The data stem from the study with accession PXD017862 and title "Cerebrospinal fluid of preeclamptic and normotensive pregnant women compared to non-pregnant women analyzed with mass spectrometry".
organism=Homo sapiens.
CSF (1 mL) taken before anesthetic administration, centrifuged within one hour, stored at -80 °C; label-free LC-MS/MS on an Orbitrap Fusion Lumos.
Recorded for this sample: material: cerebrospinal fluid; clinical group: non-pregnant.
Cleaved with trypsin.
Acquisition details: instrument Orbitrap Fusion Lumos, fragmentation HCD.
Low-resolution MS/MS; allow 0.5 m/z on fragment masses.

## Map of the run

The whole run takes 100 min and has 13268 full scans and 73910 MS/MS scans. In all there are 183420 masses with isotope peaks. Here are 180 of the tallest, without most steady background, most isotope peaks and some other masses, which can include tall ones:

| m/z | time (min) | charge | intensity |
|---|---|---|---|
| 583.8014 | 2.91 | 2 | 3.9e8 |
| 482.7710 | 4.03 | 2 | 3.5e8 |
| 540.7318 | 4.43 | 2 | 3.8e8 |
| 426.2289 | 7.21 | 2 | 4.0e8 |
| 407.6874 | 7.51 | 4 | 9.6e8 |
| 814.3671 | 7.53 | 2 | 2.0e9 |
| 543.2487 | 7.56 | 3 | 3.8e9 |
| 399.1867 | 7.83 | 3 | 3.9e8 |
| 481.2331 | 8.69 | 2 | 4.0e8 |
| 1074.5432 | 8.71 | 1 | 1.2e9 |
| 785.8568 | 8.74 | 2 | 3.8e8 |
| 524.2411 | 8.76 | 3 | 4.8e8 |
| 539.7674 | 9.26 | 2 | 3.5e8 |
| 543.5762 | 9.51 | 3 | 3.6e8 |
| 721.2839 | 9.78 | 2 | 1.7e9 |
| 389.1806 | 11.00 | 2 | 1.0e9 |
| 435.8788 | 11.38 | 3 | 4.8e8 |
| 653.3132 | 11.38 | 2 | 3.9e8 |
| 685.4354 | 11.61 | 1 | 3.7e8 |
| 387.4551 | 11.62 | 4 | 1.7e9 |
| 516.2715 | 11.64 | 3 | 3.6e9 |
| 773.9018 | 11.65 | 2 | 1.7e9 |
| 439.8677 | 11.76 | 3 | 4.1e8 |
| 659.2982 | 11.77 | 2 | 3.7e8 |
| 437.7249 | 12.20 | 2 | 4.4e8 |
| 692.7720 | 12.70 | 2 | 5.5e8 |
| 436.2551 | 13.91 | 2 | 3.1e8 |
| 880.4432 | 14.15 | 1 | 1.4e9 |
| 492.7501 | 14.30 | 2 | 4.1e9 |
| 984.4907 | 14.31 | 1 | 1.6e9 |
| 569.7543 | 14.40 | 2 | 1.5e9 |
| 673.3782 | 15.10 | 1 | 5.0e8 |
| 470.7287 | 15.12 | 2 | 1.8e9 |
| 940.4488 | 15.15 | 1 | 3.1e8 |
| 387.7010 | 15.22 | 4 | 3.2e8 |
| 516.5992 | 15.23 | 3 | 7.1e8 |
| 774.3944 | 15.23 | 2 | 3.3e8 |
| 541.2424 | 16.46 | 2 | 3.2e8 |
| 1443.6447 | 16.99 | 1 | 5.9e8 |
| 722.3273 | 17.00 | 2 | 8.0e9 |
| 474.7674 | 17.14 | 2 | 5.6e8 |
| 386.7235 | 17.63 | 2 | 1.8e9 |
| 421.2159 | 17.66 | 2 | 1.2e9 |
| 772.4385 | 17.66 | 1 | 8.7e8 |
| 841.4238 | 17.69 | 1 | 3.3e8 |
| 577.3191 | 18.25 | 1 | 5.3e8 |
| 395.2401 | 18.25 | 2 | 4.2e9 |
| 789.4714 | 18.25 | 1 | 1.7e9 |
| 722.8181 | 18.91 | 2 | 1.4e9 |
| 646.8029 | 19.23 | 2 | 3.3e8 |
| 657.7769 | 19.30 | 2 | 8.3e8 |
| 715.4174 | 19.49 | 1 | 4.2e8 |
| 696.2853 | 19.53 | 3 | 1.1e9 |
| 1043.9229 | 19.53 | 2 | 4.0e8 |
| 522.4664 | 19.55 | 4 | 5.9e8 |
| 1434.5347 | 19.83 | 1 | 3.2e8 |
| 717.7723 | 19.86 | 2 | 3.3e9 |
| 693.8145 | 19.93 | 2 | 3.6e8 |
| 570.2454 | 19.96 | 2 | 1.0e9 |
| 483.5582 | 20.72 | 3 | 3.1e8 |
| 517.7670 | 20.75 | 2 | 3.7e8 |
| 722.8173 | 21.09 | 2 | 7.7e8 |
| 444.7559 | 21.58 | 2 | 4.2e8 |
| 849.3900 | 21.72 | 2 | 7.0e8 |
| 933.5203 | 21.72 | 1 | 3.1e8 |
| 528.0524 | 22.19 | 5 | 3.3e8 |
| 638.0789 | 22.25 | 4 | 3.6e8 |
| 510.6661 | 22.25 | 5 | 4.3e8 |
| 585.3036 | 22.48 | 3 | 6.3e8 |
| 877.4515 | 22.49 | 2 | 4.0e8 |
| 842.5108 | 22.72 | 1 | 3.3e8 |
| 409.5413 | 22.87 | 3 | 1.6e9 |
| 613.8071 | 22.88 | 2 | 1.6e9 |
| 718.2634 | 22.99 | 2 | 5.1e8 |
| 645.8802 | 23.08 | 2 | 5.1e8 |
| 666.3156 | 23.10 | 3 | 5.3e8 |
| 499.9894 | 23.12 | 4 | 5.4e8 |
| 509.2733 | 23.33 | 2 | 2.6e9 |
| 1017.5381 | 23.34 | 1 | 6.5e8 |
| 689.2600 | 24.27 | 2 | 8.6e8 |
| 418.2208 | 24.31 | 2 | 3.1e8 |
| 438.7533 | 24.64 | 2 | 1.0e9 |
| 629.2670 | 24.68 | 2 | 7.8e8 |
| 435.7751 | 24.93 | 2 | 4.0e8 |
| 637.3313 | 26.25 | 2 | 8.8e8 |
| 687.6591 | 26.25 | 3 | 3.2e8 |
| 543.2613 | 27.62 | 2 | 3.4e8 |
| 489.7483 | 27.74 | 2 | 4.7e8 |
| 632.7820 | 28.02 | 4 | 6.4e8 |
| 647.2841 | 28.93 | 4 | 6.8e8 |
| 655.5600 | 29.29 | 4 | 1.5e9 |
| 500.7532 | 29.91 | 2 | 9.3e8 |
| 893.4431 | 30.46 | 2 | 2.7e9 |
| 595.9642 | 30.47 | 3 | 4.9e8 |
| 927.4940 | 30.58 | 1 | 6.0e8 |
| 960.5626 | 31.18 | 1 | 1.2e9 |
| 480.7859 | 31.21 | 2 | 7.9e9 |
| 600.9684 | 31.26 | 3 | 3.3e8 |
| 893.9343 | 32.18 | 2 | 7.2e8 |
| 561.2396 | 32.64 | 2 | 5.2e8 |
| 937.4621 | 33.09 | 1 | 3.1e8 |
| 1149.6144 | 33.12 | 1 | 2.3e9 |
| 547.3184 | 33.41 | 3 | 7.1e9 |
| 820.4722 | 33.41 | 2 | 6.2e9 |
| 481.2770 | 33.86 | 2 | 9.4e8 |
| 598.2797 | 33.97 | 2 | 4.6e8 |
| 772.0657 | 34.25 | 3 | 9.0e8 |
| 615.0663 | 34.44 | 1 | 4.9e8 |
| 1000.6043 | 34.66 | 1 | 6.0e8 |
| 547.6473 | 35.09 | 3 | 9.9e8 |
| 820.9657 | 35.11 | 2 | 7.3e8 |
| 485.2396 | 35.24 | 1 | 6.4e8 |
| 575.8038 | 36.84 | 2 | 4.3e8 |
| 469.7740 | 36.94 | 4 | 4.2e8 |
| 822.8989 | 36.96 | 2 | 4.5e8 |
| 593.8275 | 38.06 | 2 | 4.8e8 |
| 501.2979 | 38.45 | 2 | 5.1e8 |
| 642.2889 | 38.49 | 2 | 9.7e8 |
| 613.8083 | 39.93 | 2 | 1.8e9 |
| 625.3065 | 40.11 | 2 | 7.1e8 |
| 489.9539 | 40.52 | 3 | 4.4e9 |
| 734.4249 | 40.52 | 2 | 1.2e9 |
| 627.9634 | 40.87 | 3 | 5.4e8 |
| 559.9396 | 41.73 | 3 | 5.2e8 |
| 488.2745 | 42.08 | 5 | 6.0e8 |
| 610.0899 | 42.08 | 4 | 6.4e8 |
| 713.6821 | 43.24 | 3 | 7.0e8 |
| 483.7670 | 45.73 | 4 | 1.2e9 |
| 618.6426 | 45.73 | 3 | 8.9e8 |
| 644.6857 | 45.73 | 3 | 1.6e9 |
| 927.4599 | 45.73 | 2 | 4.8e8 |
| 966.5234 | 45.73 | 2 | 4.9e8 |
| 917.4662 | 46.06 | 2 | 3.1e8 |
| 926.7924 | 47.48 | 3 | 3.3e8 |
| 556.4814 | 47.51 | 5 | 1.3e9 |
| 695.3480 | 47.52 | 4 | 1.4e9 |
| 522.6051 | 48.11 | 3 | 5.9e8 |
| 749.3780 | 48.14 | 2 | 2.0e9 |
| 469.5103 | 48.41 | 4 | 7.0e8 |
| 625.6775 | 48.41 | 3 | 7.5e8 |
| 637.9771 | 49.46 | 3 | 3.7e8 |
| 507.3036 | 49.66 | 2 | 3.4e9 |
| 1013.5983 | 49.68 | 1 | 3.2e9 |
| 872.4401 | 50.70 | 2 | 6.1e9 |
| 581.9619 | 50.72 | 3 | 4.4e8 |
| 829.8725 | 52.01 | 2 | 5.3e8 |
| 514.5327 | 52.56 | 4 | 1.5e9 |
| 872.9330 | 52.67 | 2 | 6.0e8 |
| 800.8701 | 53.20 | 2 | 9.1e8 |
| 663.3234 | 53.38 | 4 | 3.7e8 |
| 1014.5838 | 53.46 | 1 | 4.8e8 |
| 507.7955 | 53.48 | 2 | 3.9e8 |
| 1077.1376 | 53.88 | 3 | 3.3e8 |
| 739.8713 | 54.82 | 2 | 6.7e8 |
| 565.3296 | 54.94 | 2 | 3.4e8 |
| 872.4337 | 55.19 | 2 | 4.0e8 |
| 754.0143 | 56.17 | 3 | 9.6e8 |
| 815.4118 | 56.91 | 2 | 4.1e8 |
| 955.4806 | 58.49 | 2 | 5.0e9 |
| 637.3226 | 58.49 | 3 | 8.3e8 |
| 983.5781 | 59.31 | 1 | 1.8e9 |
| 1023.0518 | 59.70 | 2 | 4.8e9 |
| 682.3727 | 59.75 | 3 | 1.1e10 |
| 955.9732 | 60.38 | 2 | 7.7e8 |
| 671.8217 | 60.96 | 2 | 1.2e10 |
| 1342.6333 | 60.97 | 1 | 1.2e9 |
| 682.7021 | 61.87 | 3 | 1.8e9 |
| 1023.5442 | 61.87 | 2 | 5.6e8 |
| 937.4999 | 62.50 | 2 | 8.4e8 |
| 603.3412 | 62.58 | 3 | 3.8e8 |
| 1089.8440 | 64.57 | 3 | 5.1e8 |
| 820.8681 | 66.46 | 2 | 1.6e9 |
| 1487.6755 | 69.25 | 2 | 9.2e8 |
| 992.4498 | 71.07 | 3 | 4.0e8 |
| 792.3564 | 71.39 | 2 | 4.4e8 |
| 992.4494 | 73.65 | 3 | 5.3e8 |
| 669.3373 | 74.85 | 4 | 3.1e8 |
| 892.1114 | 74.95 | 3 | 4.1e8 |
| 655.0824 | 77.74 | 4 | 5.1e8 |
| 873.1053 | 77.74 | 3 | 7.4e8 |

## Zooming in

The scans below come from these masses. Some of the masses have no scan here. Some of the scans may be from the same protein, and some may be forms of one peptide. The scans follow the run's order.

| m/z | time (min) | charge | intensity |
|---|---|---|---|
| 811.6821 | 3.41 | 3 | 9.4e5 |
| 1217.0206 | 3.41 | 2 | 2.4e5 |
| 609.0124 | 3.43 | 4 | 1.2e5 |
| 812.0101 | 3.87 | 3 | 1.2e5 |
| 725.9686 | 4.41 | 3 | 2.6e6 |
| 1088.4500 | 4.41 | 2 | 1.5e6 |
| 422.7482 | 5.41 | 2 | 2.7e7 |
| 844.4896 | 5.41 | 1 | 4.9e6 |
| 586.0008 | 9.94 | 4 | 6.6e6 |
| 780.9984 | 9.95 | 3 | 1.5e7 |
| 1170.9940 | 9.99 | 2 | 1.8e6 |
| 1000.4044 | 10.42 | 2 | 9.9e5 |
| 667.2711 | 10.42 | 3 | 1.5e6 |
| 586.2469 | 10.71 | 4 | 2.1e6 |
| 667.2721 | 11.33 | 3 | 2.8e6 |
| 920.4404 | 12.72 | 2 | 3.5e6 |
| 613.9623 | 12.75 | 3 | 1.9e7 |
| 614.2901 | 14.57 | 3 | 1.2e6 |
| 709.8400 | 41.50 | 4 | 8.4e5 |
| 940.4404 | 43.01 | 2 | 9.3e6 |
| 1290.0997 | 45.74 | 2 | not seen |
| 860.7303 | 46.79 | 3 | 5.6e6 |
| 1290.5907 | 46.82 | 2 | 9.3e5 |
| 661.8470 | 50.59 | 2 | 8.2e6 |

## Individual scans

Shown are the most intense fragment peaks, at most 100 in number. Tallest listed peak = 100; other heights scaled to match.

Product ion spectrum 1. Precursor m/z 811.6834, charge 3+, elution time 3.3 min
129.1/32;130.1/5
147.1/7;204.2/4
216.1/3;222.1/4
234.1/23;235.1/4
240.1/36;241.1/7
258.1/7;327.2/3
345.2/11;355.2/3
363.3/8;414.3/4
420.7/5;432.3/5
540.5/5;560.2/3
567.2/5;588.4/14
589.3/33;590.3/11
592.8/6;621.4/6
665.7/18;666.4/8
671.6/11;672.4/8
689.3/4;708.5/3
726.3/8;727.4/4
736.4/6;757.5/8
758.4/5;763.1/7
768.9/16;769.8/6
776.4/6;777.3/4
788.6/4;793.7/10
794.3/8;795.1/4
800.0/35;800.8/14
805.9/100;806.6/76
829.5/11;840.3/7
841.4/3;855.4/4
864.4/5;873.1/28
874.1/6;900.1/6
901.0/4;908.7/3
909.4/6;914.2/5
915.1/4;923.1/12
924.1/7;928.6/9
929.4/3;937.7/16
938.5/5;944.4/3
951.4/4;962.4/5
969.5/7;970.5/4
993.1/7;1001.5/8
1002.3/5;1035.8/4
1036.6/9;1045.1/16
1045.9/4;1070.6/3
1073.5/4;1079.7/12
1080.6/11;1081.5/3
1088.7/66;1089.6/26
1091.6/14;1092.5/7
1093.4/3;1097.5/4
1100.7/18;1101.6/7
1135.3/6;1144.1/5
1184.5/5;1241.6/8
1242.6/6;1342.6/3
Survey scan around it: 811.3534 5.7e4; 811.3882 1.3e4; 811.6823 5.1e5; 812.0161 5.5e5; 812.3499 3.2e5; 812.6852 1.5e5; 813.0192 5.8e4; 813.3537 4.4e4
Interpreted peaks: y1 = 147.1, y2 = 234.1, y3 = 363.3, y5 = 589.3, y6 = 726.3, y7 = 840.3, y8 = 969.5, y9 = 1097.5, y10 = 1184.5, y11 = 1241.6, y11++ = 621.4, y12 = 1342.6, y12++ = 671.6, y13++ = 736.4, y15++ = 829.5, y16++ = 873.1, y17++ = 937.7, y18++ = 1001.5, y19++ = 1045.1, y20++ = 1088.7, y21+++ = 768.9, b2 = 258.1, b4 = 432.3, b5 = 560.2, b6 = 689.3, b7 = 776.4, b9 = 962.4, b17++ = 923.1, b20++ = 1100.7, y1-H2O = 129.1, y2-H2O = 216.1, y8-H2O = 951.4, y17-H2O++ = 928.6, b2-H2O = 240.1, b3-H2O = 327.2, b9-H2O = 944.4, b10-H2O = 1073.5, b10 or b20-H2O++ = 1091.6, prec-H2O+++ = 805.9, y5 M+1 = 590.3, y6 M+1 = 727.4, y7 M+1 = 841.4, y8 M+1 = 970.5, y11 M+1 = 1242.6
Call: EKSSQESGEETGSQENHPQ[Deamidated]ESK
Certainty: strong, 90%

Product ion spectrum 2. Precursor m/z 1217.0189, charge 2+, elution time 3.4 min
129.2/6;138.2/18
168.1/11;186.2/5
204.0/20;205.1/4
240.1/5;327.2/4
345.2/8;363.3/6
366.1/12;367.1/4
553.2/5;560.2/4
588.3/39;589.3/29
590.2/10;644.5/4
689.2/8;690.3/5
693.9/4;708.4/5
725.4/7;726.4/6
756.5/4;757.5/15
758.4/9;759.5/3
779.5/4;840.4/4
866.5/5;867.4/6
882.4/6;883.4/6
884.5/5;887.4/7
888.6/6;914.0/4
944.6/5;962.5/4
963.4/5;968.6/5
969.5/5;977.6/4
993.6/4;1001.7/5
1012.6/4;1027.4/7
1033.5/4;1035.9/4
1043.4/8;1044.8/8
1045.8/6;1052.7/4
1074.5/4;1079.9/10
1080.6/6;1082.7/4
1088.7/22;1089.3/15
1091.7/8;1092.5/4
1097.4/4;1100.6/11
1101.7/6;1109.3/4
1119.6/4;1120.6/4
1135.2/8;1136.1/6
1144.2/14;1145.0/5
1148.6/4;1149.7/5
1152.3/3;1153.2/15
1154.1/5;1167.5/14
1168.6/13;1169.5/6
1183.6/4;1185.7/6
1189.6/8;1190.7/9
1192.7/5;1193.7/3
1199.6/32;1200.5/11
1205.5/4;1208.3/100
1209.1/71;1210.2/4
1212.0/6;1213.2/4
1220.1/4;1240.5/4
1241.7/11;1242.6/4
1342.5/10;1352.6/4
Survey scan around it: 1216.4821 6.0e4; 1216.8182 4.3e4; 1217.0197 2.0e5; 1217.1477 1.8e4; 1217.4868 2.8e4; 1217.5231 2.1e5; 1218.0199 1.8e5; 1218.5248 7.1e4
Same neutral mass as scan 1, at another charge and at about the same time. A modification may sit on another residue here, which would move the fragments between the two sites. The peaks in common include that scan's b9, b20++, y3, y7, y9, y11, y12 and y20++.
Interpreted peaks: y3 = 363.3, y5 = 588.3, y6 = 725.4, y7 = 840.4, y9 = 1097.4, y11 = 1241.7, y12 = 1342.5, y20++ = 1088.7, b3 = 345.2, b5 = 560.2, b6 = 689.2, b9 = 962.5, b20++ = 1100.6, y6-NH3 = 708.4, y10-NH3 = 1167.5, b2-H2O = 240.1, b3-H2O = 327.2, b10-NH3 = 1074.5, prec-H2O++ = 1208.3, y11 M+1 = 1242.6
Call: EKSSQESGEETGSQEN[Deamidated]HPQESK
Certainty: weak, 50%
Alternatives: EKSSQESGEETGSQENHPQ[Deamidated]ESK, weak, 40%
The peaks do not settle the modification site.

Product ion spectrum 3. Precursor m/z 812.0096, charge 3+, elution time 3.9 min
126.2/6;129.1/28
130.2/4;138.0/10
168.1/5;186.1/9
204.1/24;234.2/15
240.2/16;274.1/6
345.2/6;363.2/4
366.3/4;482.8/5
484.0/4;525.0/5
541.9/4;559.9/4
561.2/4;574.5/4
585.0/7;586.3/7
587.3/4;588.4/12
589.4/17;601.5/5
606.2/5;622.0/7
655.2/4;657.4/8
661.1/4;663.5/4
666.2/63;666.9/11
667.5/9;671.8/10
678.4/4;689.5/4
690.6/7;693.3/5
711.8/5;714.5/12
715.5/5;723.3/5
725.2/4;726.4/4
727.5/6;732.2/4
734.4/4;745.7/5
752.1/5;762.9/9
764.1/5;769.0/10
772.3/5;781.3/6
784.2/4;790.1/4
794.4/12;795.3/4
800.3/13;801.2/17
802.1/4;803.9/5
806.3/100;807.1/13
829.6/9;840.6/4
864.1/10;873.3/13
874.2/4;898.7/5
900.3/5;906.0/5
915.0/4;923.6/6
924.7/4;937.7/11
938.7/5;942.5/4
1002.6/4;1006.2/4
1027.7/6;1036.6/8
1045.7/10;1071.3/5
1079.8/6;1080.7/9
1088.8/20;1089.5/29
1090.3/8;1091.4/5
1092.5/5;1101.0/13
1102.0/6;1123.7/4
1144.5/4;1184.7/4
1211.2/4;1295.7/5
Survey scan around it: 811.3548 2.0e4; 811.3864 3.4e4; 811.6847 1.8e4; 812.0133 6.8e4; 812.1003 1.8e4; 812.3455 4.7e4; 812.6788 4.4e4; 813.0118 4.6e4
Interpreted peaks: y2 = 234.2, y3 = 363.2, y5 = 589.4, y11++ = 622.0, y14++ = 801.2, y15++ = 829.6, y16++ = 873.3, y17++ = 937.7, y19++ = 1045.7, y20++ = 1088.8, b20++ = 1101.0, y1-H2O = 129.1, b2-H2O = 240.2, prec-H2O+++ = 806.3
Call: EKSSQESGEETGSQ[Deamidated]ENHPQ[Deamidated]ESK
Certainty: weak, 40%
Alternatives: EKSSQ[Deamidated]ESGEETGSQENHPQ[Deamidated]ESK, very weak, 30%; EKSSQESGEETGSQEN[Deamidated]HPQ[Deamidated]ESK, very weak, 5%; something else, very weak, 25%
The peaks do not settle the modification site.

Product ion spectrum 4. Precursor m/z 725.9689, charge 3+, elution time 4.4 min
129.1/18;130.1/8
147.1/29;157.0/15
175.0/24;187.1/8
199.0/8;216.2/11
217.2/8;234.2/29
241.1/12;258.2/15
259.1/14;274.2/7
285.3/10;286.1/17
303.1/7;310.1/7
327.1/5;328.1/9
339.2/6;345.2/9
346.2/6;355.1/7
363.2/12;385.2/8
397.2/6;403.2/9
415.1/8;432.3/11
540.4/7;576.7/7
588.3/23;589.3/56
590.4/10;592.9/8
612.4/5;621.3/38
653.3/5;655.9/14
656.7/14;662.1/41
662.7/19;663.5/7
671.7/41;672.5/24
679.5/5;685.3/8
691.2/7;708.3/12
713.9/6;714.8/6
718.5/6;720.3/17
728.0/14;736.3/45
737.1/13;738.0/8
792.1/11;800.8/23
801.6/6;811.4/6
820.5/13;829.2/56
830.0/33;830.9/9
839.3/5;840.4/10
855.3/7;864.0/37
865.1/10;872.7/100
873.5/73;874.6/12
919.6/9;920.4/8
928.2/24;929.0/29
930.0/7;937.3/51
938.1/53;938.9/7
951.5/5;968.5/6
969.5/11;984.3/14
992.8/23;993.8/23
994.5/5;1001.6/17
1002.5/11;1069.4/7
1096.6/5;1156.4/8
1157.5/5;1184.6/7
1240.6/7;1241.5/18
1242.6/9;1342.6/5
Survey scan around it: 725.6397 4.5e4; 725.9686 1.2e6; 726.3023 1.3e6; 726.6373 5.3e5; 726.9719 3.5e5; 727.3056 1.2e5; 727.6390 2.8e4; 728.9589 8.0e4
Against scan 1, this peptide measures about 257.14 Da lighter. The peaks in common include scan 1's y11++, y12, y12++, y13++, y15++, y16++, y17++ and y18++. Moved by the same mass: that scan's b4 to 175.0 (b2 here), b5 to 303.1 (b3 here), b6 to 432.3 (b4 here).
Interpreted peaks: y2 = 234.2, y3 = 363.2, y5 = 589.3, y7 = 840.4, y8 = 969.5, y10 = 1184.6, y10++ = 592.9, y11 = 1241.5, y11++ = 621.3, y12 = 1342.6, y12++ = 671.7, y13++ = 736.3, y14++ = 800.8, y15++ = 829.2, y16++ = 872.7, y17++ = 937.3, y18++ = 1001.6, b2 = 175.0, b3 = 303.1, b4 = 432.3, y1-H2O = 129.1, y2-H2O = 216.2, y3-H2O = 345.2, y6-H2O = 708.3, y8-H2O = 951.5, y11-H2O++ = 612.4, y15-H2O++ = 820.5, y16-H2O++ = 864.0, b2-H2O = 157.0, b3-NH3 = 286.1, b4-NH3 = 415.1, y1 or a2 = 147.1, prec-H2O+++ = 720.3, y5 M+1 = 590.4, y11 M+1 = 1242.6
Call: SSQESGEETGSQENHPQ[Deamidated]ESK
Certainty: weak, 60%
Alternatives: SSQESGEETGSQ[Deamidated]ENHPQESK, very weak, 20%; SSQESGEETGSQEN[Deamidated]HPQESK, very weak, 15%
The peaks do not settle the modification site.

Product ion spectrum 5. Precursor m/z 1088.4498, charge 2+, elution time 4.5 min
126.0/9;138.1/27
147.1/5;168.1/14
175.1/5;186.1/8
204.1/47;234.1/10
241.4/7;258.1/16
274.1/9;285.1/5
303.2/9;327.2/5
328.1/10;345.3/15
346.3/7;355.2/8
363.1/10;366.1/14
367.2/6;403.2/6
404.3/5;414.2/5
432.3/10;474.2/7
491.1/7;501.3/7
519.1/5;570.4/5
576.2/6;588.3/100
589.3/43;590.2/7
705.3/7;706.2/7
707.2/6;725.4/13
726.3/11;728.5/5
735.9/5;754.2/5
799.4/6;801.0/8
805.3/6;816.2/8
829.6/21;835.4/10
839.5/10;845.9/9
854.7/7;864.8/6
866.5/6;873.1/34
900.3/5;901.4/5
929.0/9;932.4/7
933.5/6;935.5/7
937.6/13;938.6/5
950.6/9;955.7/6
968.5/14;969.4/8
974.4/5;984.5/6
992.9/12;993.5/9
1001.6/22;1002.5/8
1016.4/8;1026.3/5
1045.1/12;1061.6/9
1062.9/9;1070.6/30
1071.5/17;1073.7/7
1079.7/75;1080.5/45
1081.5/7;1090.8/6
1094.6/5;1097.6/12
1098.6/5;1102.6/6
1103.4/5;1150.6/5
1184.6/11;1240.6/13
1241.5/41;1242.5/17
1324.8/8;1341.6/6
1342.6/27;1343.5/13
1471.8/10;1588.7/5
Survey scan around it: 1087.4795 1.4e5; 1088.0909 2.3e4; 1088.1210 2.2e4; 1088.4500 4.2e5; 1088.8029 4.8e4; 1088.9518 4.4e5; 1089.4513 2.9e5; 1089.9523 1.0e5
Relative to scan 1, the neutral mass is about 257.14 Da lighter. Recurring here: scan 1's y10, y11, y12, y15++, y16++, y17++, y18++ and y19++. Moved by the same mass: that scan's b4 to 175.1 (b2 here), b5 to 303.2 (b3 here), b6 to 432.3 (b4 here), b7 to 519.1 (b5 here), b9 to 705.3 (b7 here).
Interpreted peaks: y2 = 234.1, y3 = 363.1, y5 = 588.3, y6 = 725.4, y7 = 839.5, y8 = 968.5, y9 = 1097.6, y10 = 1184.6, y11 = 1241.5, y12 = 1342.6, y13 = 1471.8, y14++ = 801.0, y15++ = 829.6, y16++ = 873.1, y17++ = 937.6, y18++ = 1001.6, y19++ = 1045.1, b2 = 175.1, b3 = 303.2, b4 = 432.3, b5 = 519.1, b6 = 576.2, b7 = 705.3, b9 = 935.5, b15 = 1588.7, y3-H2O = 345.3, y4-NH3 = 474.2, y5-H2O = 570.4, b3-H2O = 285.1, b4-H2O = 414.2, b5-H2O = 501.3, b8-H2O = 816.2, b10-H2O = 974.4, prec-H2O++ = 1079.7, y5 M+1 = 589.3, y8 M+1 = 969.4, y9 M+1 = 1098.6, y11 M+1 = 1242.5, y12 M+1 = 1343.5
Call: SSQESGEETGSQ[Deamidated]ENHPQESK
Certainty: strong, 90%
Alternatives: SSQESGEETGSQEN[Deamidated]HPQESK, very weak, 5%
The peaks do not settle the modification site.

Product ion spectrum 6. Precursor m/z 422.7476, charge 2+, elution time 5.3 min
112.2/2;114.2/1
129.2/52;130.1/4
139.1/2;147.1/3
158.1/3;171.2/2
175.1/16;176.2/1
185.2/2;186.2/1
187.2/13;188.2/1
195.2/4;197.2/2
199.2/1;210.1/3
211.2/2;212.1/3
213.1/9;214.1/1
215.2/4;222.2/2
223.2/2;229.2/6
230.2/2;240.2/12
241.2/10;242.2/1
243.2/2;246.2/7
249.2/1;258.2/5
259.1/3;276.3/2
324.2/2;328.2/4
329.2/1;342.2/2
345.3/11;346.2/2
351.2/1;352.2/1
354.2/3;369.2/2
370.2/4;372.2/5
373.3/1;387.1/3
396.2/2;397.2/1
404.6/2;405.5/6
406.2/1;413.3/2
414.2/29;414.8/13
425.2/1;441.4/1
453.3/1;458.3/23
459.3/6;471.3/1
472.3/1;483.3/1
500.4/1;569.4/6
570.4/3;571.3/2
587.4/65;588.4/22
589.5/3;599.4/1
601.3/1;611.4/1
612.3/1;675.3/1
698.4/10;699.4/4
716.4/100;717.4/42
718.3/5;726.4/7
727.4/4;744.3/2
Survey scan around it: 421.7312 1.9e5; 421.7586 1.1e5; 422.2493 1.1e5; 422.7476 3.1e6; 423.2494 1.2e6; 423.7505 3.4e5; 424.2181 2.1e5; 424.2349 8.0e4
Interpreted peaks: y1 = 175.1, y2 = 246.2, y3 = 345.3, y4 = 458.3, y5 = 587.4, y6 = 716.4, b2 = 258.2, y1-NH3 = 158.1, y2-NH3 = 229.2, y3-NH3 = 328.2, y5-H2O = 569.4, y6-H2O = 698.4, b2-H2O = 240.2, b3-H2O = 369.2, b3-NH3 = 370.2, y4 M+1 = 459.3, y5 M+1 = 588.4, y6 M+1 = 717.4
Call: KEELVAR
Certainty: very strong, 99%

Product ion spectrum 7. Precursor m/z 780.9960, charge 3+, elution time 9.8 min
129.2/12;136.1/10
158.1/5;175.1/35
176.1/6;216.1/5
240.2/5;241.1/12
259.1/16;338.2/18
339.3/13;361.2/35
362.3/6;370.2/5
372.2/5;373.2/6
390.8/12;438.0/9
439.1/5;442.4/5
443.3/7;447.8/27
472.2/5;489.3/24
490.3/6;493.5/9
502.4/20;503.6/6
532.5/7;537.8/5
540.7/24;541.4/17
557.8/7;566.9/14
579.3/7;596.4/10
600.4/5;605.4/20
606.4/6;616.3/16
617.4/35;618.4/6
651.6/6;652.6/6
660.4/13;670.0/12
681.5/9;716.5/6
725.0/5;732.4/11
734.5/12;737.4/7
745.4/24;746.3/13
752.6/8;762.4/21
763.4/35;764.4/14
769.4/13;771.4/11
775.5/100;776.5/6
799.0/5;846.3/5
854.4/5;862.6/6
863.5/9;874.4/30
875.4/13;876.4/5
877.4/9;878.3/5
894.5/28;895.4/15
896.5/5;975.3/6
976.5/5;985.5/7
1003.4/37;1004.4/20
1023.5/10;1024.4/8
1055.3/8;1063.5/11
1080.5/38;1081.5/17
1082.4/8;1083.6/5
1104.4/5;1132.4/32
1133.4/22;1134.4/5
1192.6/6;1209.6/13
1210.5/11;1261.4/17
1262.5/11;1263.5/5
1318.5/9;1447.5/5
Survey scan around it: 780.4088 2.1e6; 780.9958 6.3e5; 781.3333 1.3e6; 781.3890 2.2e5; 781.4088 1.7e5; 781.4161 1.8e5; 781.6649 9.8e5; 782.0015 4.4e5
Interpreted peaks: y1 = 175.1, y3 = 361.2, y4 = 489.3, y5 = 617.4, y6++ = 390.8, y7 = 894.5, y7++ = 447.8, y8 = 1023.5, y9 = 1080.5, y9++ = 540.7, y10 = 1209.6, y10++ = 605.4, y11++ = 670.0, y12++ = 734.5, y13++ = 799.0, y14++ = 863.5, b2 = 216.1, b3 = 372.2, b5 = 616.3, b6 = 745.4, b6++ = 373.2, b7 = 874.4, b7++ = 438.0, b8 = 1003.4, b8++ = 502.4, b9 = 1132.4, b9++ = 566.9, b10 = 1261.4, b11 = 1318.5, b12 = 1447.5, y1-NH3 = 158.1, y6-H2O = 762.4, y6-NH3 = 763.4, y7-NH3 = 877.4, y10-NH3 = 1192.6, y10-H2O++ = 596.4, b9-H2O++ = 557.8, y17++ or y9-NH3 = 1063.5, Y immonium = 136.1, y3 M+1 = 362.3, y4 M+1 = 490.3, y5 M+1 = 618.4, b6 M+1 = 746.3, y6-NH3 M+1 = 764.4, b7 M+1 = 875.4, y7-NH3 M+1 = 878.3, y7 M+1 = 895.4, b8 M+1 = 1004.4, y9 M+1 = 1081.5, b9 M+1 = 1133.4, y10 M+1 = 1210.5, b10 M+1 = 1262.5
Call: SQREDEEEEEGENYQKGER
Certainty: very strong, 99%

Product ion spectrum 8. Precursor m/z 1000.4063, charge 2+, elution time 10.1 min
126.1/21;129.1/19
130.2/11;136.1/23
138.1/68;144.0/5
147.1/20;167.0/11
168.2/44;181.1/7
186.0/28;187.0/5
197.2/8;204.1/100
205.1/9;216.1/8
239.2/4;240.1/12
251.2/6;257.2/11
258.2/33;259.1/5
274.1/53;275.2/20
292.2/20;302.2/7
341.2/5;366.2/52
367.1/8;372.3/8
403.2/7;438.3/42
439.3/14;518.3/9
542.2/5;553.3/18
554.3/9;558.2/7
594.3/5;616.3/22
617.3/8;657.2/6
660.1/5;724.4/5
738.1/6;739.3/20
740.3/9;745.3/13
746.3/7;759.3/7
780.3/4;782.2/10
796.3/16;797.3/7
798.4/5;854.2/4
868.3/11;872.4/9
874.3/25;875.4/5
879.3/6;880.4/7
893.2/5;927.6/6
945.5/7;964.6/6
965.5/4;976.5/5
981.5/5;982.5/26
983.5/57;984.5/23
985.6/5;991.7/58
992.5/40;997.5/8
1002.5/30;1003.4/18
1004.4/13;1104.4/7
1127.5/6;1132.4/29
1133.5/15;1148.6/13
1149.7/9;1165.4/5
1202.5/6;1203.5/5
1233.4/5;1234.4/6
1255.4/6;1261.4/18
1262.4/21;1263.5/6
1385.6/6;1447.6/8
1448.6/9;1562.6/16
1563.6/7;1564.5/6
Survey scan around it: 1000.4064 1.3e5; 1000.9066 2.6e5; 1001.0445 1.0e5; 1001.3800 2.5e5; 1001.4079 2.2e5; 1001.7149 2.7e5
Relative to scan 7, this peptide measures about 341.17 Da lighter. Recurring here: that scan's b3, b5, b6, b7, b8, b9, b10 and b12. Moved by the same mass: that scan's y7 to 553.3 (y4 here), y9 to 739.3 (y6 here), y10 to 868.3 (y7 here).
Interpreted peaks: y1 = 147.1, y2 = 275.2, y3 = 438.3, y4 = 553.3, y6 = 739.3, y7 = 868.3, y8 = 997.5, y10 = 1255.4, b2 = 216.1, b3 = 372.3, b5 = 616.3, b6 = 745.3, b7 = 874.3, b8 = 1003.4, b9 = 1132.4, b10 = 1261.4, b12 = 1447.6, b13 = 1562.6, y1-H2O = 129.1, y2-H2O = 257.2, a9 = 1104.4, prec-H2O++ = 991.7, Y immonium = 136.1, y3 M+1 = 439.3, b5 M+1 = 617.3, y6 M+1 = 740.3, b6 M+1 = 746.3, b7 M+1 = 875.4, b8 M+1 = 1004.4, b9 M+1 = 1133.5, b13 M+1 = 1563.6
Call: SQREDEEEEEGEN[Deamidated]YQK
Certainty: very strong, 98%

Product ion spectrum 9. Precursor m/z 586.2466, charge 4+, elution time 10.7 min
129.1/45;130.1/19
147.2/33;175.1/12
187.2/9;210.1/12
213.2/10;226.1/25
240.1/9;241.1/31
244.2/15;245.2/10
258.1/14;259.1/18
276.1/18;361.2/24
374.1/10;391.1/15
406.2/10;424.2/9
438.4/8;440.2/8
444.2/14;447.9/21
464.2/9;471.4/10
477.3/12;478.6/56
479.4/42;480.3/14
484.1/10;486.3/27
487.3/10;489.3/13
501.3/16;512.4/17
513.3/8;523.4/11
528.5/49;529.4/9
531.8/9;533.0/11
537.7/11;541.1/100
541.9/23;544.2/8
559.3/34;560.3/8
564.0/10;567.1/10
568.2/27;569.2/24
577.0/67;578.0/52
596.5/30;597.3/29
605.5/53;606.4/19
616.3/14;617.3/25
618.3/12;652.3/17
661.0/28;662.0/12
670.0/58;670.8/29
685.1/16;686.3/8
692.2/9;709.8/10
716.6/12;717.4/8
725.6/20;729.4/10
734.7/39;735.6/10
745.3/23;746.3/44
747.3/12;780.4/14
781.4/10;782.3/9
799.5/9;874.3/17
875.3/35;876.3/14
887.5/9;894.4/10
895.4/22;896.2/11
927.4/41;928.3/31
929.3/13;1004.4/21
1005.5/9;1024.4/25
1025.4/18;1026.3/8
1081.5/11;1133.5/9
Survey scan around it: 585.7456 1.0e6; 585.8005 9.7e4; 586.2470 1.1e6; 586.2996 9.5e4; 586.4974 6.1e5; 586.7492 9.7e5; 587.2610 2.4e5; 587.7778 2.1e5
Interpreted peaks: y1 = 175.1, y3 = 361.2, y4 = 489.3, y6 = 780.4, y7 = 894.4, y9++ = 541.1, y10++ = 605.5, y11++ = 670.0, y12++ = 734.7, b3++ = 187.2, b6 = 746.3, b7 = 875.3, b7++ = 438.4, b8 = 1004.4, b9 = 1133.5, b15++ = 927.4, y5 or b5 = 617.3, b6 M+1 = 747.3, b7 M+1 = 876.3, b8 M+1 = 1005.5
Call: SQ[Deamidated]REDEEEEEGENYQKGER
Certainty: weak, 40%
Alternatives: SQREDEEEEEGENYQ[Deamidated]KGER, very weak, 15%; SQREDEEEEEGEN[Deamidated]YQKGER, very weak, 15%; something else, very weak, 30%
The peaks do not settle the modification site.

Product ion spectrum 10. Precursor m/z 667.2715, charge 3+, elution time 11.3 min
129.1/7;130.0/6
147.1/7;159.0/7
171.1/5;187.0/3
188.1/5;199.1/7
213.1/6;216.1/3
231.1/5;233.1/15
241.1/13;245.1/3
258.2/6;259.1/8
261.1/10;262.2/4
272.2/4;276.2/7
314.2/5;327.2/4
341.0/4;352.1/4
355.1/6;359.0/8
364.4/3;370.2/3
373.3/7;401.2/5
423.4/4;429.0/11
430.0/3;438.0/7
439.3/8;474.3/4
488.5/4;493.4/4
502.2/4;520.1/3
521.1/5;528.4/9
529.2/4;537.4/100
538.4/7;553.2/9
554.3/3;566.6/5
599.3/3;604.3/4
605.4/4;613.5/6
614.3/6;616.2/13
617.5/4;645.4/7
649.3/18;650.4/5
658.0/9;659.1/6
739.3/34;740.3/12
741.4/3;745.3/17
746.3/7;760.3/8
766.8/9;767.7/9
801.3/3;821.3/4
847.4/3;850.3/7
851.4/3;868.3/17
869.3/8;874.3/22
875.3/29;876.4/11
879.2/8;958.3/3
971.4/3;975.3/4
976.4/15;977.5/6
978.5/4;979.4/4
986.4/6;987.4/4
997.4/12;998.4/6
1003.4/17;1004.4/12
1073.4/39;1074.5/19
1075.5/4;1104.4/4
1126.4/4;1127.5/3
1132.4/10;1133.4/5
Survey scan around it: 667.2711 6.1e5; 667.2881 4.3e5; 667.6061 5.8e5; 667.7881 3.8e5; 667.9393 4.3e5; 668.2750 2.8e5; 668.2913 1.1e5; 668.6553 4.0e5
Same neutral mass as scan 8, in a different charge state. A modification may sit on another residue here, which would move the fragments between the two sites. Recurring here: scan 8's b7, b8, b9, y1, y4, y6, y7 and y8.
Interpreted peaks: y1 = 147.1, y2 = 276.2, y4 = 553.2, y6 = 739.3, y7 = 868.3, y8 = 997.4, y9 = 1126.4, b2 = 216.1, b5 = 616.2, b6 = 745.3, b7 = 874.3, b8 = 1003.4, b8++ = 502.2, b9 = 1132.4, y1-H2O = 129.1, y2-H2O = 258.2, y2-NH3 = 259.1, y7-H2O = 850.3, b2-NH3 = 199.1, b3-NH3 = 355.1, a2 = 188.1, y4 M+1 = 554.3, y6 M+1 = 740.3, b6 M+1 = 746.3, y7 M+1 = 869.3, y8 M+1 = 998.4, b8 M+1 = 1004.4, y9 M+1 = 1127.5, b9 M+1 = 1133.4
Call: SQREDEEEEEGENYQ[Deamidated]K
Certainty: very strong, 98%

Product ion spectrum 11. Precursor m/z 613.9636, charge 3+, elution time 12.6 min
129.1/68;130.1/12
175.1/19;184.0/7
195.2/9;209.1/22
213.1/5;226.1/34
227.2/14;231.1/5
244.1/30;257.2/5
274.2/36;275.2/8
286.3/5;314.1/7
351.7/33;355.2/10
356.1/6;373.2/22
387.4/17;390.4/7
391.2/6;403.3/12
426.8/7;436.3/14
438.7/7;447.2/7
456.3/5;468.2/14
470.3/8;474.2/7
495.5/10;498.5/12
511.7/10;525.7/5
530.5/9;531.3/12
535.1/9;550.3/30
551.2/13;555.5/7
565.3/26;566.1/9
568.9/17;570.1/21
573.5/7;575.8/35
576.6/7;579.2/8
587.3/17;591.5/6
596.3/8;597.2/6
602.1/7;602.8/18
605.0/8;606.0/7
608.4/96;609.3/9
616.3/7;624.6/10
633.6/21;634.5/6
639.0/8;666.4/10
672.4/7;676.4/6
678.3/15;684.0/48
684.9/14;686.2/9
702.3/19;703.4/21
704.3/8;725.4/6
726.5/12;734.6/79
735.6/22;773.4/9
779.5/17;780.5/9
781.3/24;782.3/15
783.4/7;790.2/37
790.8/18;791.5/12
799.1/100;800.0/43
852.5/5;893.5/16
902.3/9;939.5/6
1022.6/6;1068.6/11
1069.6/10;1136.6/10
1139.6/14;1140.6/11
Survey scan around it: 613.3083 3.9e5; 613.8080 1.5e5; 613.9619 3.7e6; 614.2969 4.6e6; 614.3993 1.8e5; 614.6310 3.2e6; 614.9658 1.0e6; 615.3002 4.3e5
Interpreted peaks: y1 = 175.1, y2 = 274.2, y3 = 403.3, y4 = 550.3, y5 = 678.3, y6 = 779.5, y7 = 893.5, y7++ = 447.2, y8 = 1022.6, y8++ = 511.7, y9 = 1136.6, y9++ = 568.9, y10++ = 633.6, y11++ = 684.0, y12++ = 734.6, y13++ = 799.1, y14+++ = 575.8, b2 = 244.1, b3 = 373.2, b9++ = 531.3, y2-NH3 = 257.2, y12-H2O++ = 725.4, b2-H2O = 226.1, b6-H2O = 686.2, y4 M+1 = 551.2, y6 M+1 = 780.5
Call: DKETTENENTKFEVR
Certainty: very strong, 99%

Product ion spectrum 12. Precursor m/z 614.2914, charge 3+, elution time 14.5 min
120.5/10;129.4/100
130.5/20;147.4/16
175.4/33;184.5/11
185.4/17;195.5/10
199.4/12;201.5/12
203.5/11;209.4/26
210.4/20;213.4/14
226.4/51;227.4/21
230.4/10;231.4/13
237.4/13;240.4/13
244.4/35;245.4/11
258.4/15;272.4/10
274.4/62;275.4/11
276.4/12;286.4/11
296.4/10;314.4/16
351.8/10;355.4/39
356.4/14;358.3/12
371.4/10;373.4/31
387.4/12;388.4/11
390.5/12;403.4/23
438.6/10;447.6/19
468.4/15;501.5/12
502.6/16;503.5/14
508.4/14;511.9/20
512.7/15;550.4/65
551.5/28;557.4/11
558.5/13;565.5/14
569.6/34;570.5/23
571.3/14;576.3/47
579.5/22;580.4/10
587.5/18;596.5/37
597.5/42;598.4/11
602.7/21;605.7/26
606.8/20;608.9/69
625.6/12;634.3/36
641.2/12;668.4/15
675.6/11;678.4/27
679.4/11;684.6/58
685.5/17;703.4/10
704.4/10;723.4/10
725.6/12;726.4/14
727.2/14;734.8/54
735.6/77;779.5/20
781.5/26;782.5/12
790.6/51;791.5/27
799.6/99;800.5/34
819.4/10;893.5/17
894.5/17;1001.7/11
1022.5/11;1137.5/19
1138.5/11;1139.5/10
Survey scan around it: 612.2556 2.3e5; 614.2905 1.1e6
Against scan 11, this peptide measures about 0.98 Da heavier. Shared peaks include that scan's y2, y3, y4, y5, y6, y7++, y8++ and y12++.
Interpreted peaks: y1 = 175.4, y2 = 274.4, y3 = 403.4, y4 = 550.4, y5 = 678.4, y6 = 779.5, y7++ = 447.6, y8++ = 511.9, y9++ = 569.6, y10++ = 634.3, y11++ = 684.6, y12++ = 734.8, y13++ = 799.6, y14+++ = 576.3, b2 = 244.4, b3 = 373.4, b2-H2O = 226.4, b5-H2O = 557.4, y4 M+1 = 551.5, y5 M+1 = 679.4
Call: DKETTEN[Deamidated]ENTKFEVR
Certainty: strong, 90%
Alternatives: DKETTENEN[Deamidated]TKFEVR, very weak, 10%
The peaks do not settle the modification site.

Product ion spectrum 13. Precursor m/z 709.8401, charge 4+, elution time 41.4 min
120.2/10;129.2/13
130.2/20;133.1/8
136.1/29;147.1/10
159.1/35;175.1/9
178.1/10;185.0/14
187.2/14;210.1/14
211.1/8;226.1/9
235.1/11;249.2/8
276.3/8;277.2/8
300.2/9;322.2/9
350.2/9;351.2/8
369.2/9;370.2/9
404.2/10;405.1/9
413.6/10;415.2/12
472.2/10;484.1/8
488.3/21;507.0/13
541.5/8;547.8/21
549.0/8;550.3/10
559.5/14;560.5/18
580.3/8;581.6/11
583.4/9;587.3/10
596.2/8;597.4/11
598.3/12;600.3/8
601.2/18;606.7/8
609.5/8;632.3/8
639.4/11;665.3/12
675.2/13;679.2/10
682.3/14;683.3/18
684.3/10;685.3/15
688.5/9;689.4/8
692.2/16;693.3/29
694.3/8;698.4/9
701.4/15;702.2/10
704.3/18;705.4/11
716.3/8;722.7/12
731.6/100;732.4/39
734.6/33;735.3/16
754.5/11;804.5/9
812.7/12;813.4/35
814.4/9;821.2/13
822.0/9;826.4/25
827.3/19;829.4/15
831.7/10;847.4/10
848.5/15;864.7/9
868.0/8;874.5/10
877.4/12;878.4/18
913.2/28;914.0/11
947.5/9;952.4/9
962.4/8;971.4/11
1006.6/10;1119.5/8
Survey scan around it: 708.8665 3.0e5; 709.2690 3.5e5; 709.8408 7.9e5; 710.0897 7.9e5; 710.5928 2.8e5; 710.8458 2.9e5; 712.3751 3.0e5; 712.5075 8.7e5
Interpreted peaks: y1 = 175.1, y2 = 276.3, y3 = 404.2, y5 = 632.3, y7 = 848.5, y8 = 947.5, y13++ = 731.6, y15+++ = 580.3, y16++ = 913.2, b4 = 472.2, b5 = 601.2, b6 = 698.4, b7 = 826.4, b9++ = 550.3, b11++ = 688.5, Y immonium = 136.1, W immonium = 159.1
Call: ERADEPQWSLYPSDSQVSEEVKTR
Certainty: very strong, 99%

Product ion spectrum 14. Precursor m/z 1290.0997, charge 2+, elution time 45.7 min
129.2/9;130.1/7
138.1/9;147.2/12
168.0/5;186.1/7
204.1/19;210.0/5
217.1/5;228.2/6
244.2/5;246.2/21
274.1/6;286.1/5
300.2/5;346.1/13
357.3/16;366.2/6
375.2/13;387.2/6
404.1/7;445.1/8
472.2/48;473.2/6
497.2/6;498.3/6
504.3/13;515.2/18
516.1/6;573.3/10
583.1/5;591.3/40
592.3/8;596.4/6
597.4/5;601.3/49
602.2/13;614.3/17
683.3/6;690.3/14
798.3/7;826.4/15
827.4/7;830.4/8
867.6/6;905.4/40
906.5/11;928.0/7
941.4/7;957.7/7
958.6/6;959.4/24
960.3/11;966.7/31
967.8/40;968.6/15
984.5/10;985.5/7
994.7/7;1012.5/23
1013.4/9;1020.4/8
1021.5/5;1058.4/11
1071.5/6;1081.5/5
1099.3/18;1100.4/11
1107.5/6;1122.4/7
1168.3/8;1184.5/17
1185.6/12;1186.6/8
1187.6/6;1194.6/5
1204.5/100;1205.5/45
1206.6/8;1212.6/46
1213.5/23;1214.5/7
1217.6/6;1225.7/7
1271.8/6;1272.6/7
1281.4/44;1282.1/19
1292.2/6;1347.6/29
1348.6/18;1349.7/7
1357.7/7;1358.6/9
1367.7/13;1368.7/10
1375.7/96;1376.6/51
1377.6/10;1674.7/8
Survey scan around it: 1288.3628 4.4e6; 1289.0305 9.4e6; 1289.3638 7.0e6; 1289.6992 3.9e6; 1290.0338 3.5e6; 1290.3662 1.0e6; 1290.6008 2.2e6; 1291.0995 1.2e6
Compared with scan 13, this peptide measures about 257.15 Da lighter. Shared peaks include scan 13's b4, b5 and b7. Moved by the same mass: scan 13's y3 to 147.2 (y1 here), y5 to 375.2 (y3 here), y7 to 591.3 (y5 here), y8 to 690.3 (y6 here).
Interpreted peaks: y1 = 147.2, y2 = 246.2, y3 = 375.2, y4 = 504.3, y5 = 591.3, y6 = 690.3, y8 = 905.4, y9 = 1020.4, y10 = 1107.5, y11 = 1204.5, y12 = 1367.7, y16++ = 941.4, y21++ = 1225.7, b2 = 286.1, b4 = 472.2, b5 = 601.3, b7 = 826.4, b8 = 1012.5, b9 = 1099.3, b10 = 1212.6, b11 = 1375.7, b14 = 1674.7, y1-H2O = 129.2, y2-H2O = 228.2, b5-H2O = 583.1, b9-H2O = 1081.5, b10-H2O = 1194.6, b11-H2O = 1357.7, b11-NH3 = 1358.6, a7 = 798.3, a8 = 984.5, a9 = 1071.5, a10 = 1184.5, a11 = 1347.6, b3 or y3-H2O = 357.3, a5 or y5-H2O = 573.3, prec-H2O++ = 1281.4, b4 M+1 = 473.2, y5 M+1 = 592.3, b5 M+1 = 602.2, b7 M+1 = 827.4, y8 M+1 = 906.5, b8 M+1 = 1013.4, y9 M+1 = 1021.5, b9 M+1 = 1100.4, y11 M+1 = 1205.5, b10 M+1 = 1213.5, y12 M+1 = 1368.7, b11 M+1 = 1376.6
Call: ERADEPQWSLYPSDSQVSEEVK
Certainty: very strong, 99%

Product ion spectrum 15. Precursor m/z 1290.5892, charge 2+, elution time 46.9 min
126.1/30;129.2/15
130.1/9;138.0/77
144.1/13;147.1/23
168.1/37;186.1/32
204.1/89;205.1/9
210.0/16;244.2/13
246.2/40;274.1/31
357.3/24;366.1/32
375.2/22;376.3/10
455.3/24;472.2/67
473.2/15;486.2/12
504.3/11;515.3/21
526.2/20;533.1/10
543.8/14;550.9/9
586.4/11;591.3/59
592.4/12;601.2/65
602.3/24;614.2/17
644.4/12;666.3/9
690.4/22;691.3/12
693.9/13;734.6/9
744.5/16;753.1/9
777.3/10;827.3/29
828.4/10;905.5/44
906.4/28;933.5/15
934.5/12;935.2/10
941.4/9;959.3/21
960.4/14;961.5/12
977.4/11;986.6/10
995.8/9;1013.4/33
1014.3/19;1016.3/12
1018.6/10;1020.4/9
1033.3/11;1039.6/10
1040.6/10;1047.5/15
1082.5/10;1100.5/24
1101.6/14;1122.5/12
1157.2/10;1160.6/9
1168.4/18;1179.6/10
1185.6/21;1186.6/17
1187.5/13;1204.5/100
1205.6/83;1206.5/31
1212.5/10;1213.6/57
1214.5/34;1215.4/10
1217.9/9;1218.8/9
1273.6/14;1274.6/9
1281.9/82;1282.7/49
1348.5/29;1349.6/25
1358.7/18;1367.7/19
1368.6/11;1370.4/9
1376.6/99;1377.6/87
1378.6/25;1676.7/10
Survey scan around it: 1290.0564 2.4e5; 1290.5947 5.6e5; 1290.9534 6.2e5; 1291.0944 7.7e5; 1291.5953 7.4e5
Against scan 14, this peptide measures about 0.98 Da heavier. Shared peaks include scan 14's y3, y4, y5, y6, y8, y9, y11 and y12.
Interpreted peaks: y1 = 147.1, y2 = 246.2, y3 = 375.2, y4 = 504.3, y5 = 591.3, y6 = 690.4, y8 = 905.5, y9 = 1020.4, y11 = 1204.5, y12 = 1367.7, b3 = 357.3, b4 = 472.2, b5 = 601.2, b7 = 827.3, b8 = 1013.4, b9 = 1100.5, b10 = 1213.6, b11 = 1376.6, y1-H2O = 129.2, b4-NH3 = 455.3, b9-H2O = 1082.5, b11-H2O = 1358.7, a10 = 1185.6, prec-H2O++ = 1281.9, b4 M+1 = 473.2, y5 M+1 = 592.4, b5 M+1 = 602.3, y6 M+1 = 691.3, b7 M+1 = 828.4, y8 M+1 = 906.4, b8 M+1 = 1014.3, b9 M+1 = 1101.6, y11 M+1 = 1205.6, b10 M+1 = 1214.5, y12 M+1 = 1368.6, b11 M+1 = 1377.6
Call: ERADEPQ[Deamidated]WSLYPSDSQVSEEVK
Certainty: strong, 90%

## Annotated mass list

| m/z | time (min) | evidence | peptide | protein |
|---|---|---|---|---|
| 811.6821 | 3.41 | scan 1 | EKSSQESGEETGSQENHPQ[Deamidated]ESK | CHGB |
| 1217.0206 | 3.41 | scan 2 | EKSSQESGEETGSQEN[Deamidated]HPQESK (site uncertain) | CHGB |
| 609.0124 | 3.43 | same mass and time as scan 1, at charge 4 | EKSSQESGEETGSQENHPQ[Deamidated]ESK | CHGB |
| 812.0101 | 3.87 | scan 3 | EKSSQESGEETGSQ[Deamidated]ENHPQ[Deamidated]ESK (only a guess) | CHGB, if the peptide is right |
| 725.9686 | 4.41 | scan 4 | SSQESGEETGSQENHPQ[Deamidated]ESK (site uncertain) | CHGB |
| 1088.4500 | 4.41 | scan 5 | SSQESGEETGSQ[Deamidated]ENHPQESK (site uncertain) | CHGB |
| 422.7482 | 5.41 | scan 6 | KEELVAR | CHGB |
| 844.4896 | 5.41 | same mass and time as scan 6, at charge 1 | KEELVAR | CHGB |
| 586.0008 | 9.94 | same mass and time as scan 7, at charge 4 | SQREDEEEEEGENYQKGER | CHGB |
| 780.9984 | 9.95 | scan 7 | SQREDEEEEEGENYQKGER | CHGB |
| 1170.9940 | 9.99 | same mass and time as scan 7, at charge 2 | SQREDEEEEEGENYQKGER | CHGB |
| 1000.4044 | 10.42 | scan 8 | SQREDEEEEEGEN[Deamidated]YQK | CHGB |
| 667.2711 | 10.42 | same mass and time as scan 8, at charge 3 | SQREDEEEEEGEN[Deamidated]YQK | CHGB |
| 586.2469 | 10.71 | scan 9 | SQ[Deamidated]REDEEEEEGENYQKGER (only a guess) | CHGB, if the peptide is right |
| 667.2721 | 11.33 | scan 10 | SQREDEEEEEGENYQ[Deamidated]K | CHGB |
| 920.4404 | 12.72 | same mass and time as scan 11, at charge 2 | DKETTENENTKFEVR | CHGB |
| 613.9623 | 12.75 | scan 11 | DKETTENENTKFEVR | CHGB |
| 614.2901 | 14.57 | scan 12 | DKETTEN[Deamidated]ENTKFEVR (site uncertain) | CHGB |
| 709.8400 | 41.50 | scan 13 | ERADEPQWSLYPSDSQVSEEVKTR | CHGB |
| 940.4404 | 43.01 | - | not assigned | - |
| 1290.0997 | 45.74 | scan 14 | ERADEPQWSLYPSDSQVSEEVK | CHGB |
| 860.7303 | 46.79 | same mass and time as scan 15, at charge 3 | ERADEPQ[Deamidated]WSLYPSDSQVSEEVK | CHGB |
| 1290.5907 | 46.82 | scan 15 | ERADEPQ[Deamidated]WSLYPSDSQVSEEVK | CHGB |
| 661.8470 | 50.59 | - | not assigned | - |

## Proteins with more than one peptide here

- Scans 1, 2, 4, 5, 6, 7, 8, 10, 11, 12, 13, 14 and 15: 8 peptides of Secretogranin-1 (CHGB, P05060). These scans cover residues 70-84, 132-155, 160-178, 210-216 and 233-254 of its 677 residues. Scans 3 and 9 may belong here too.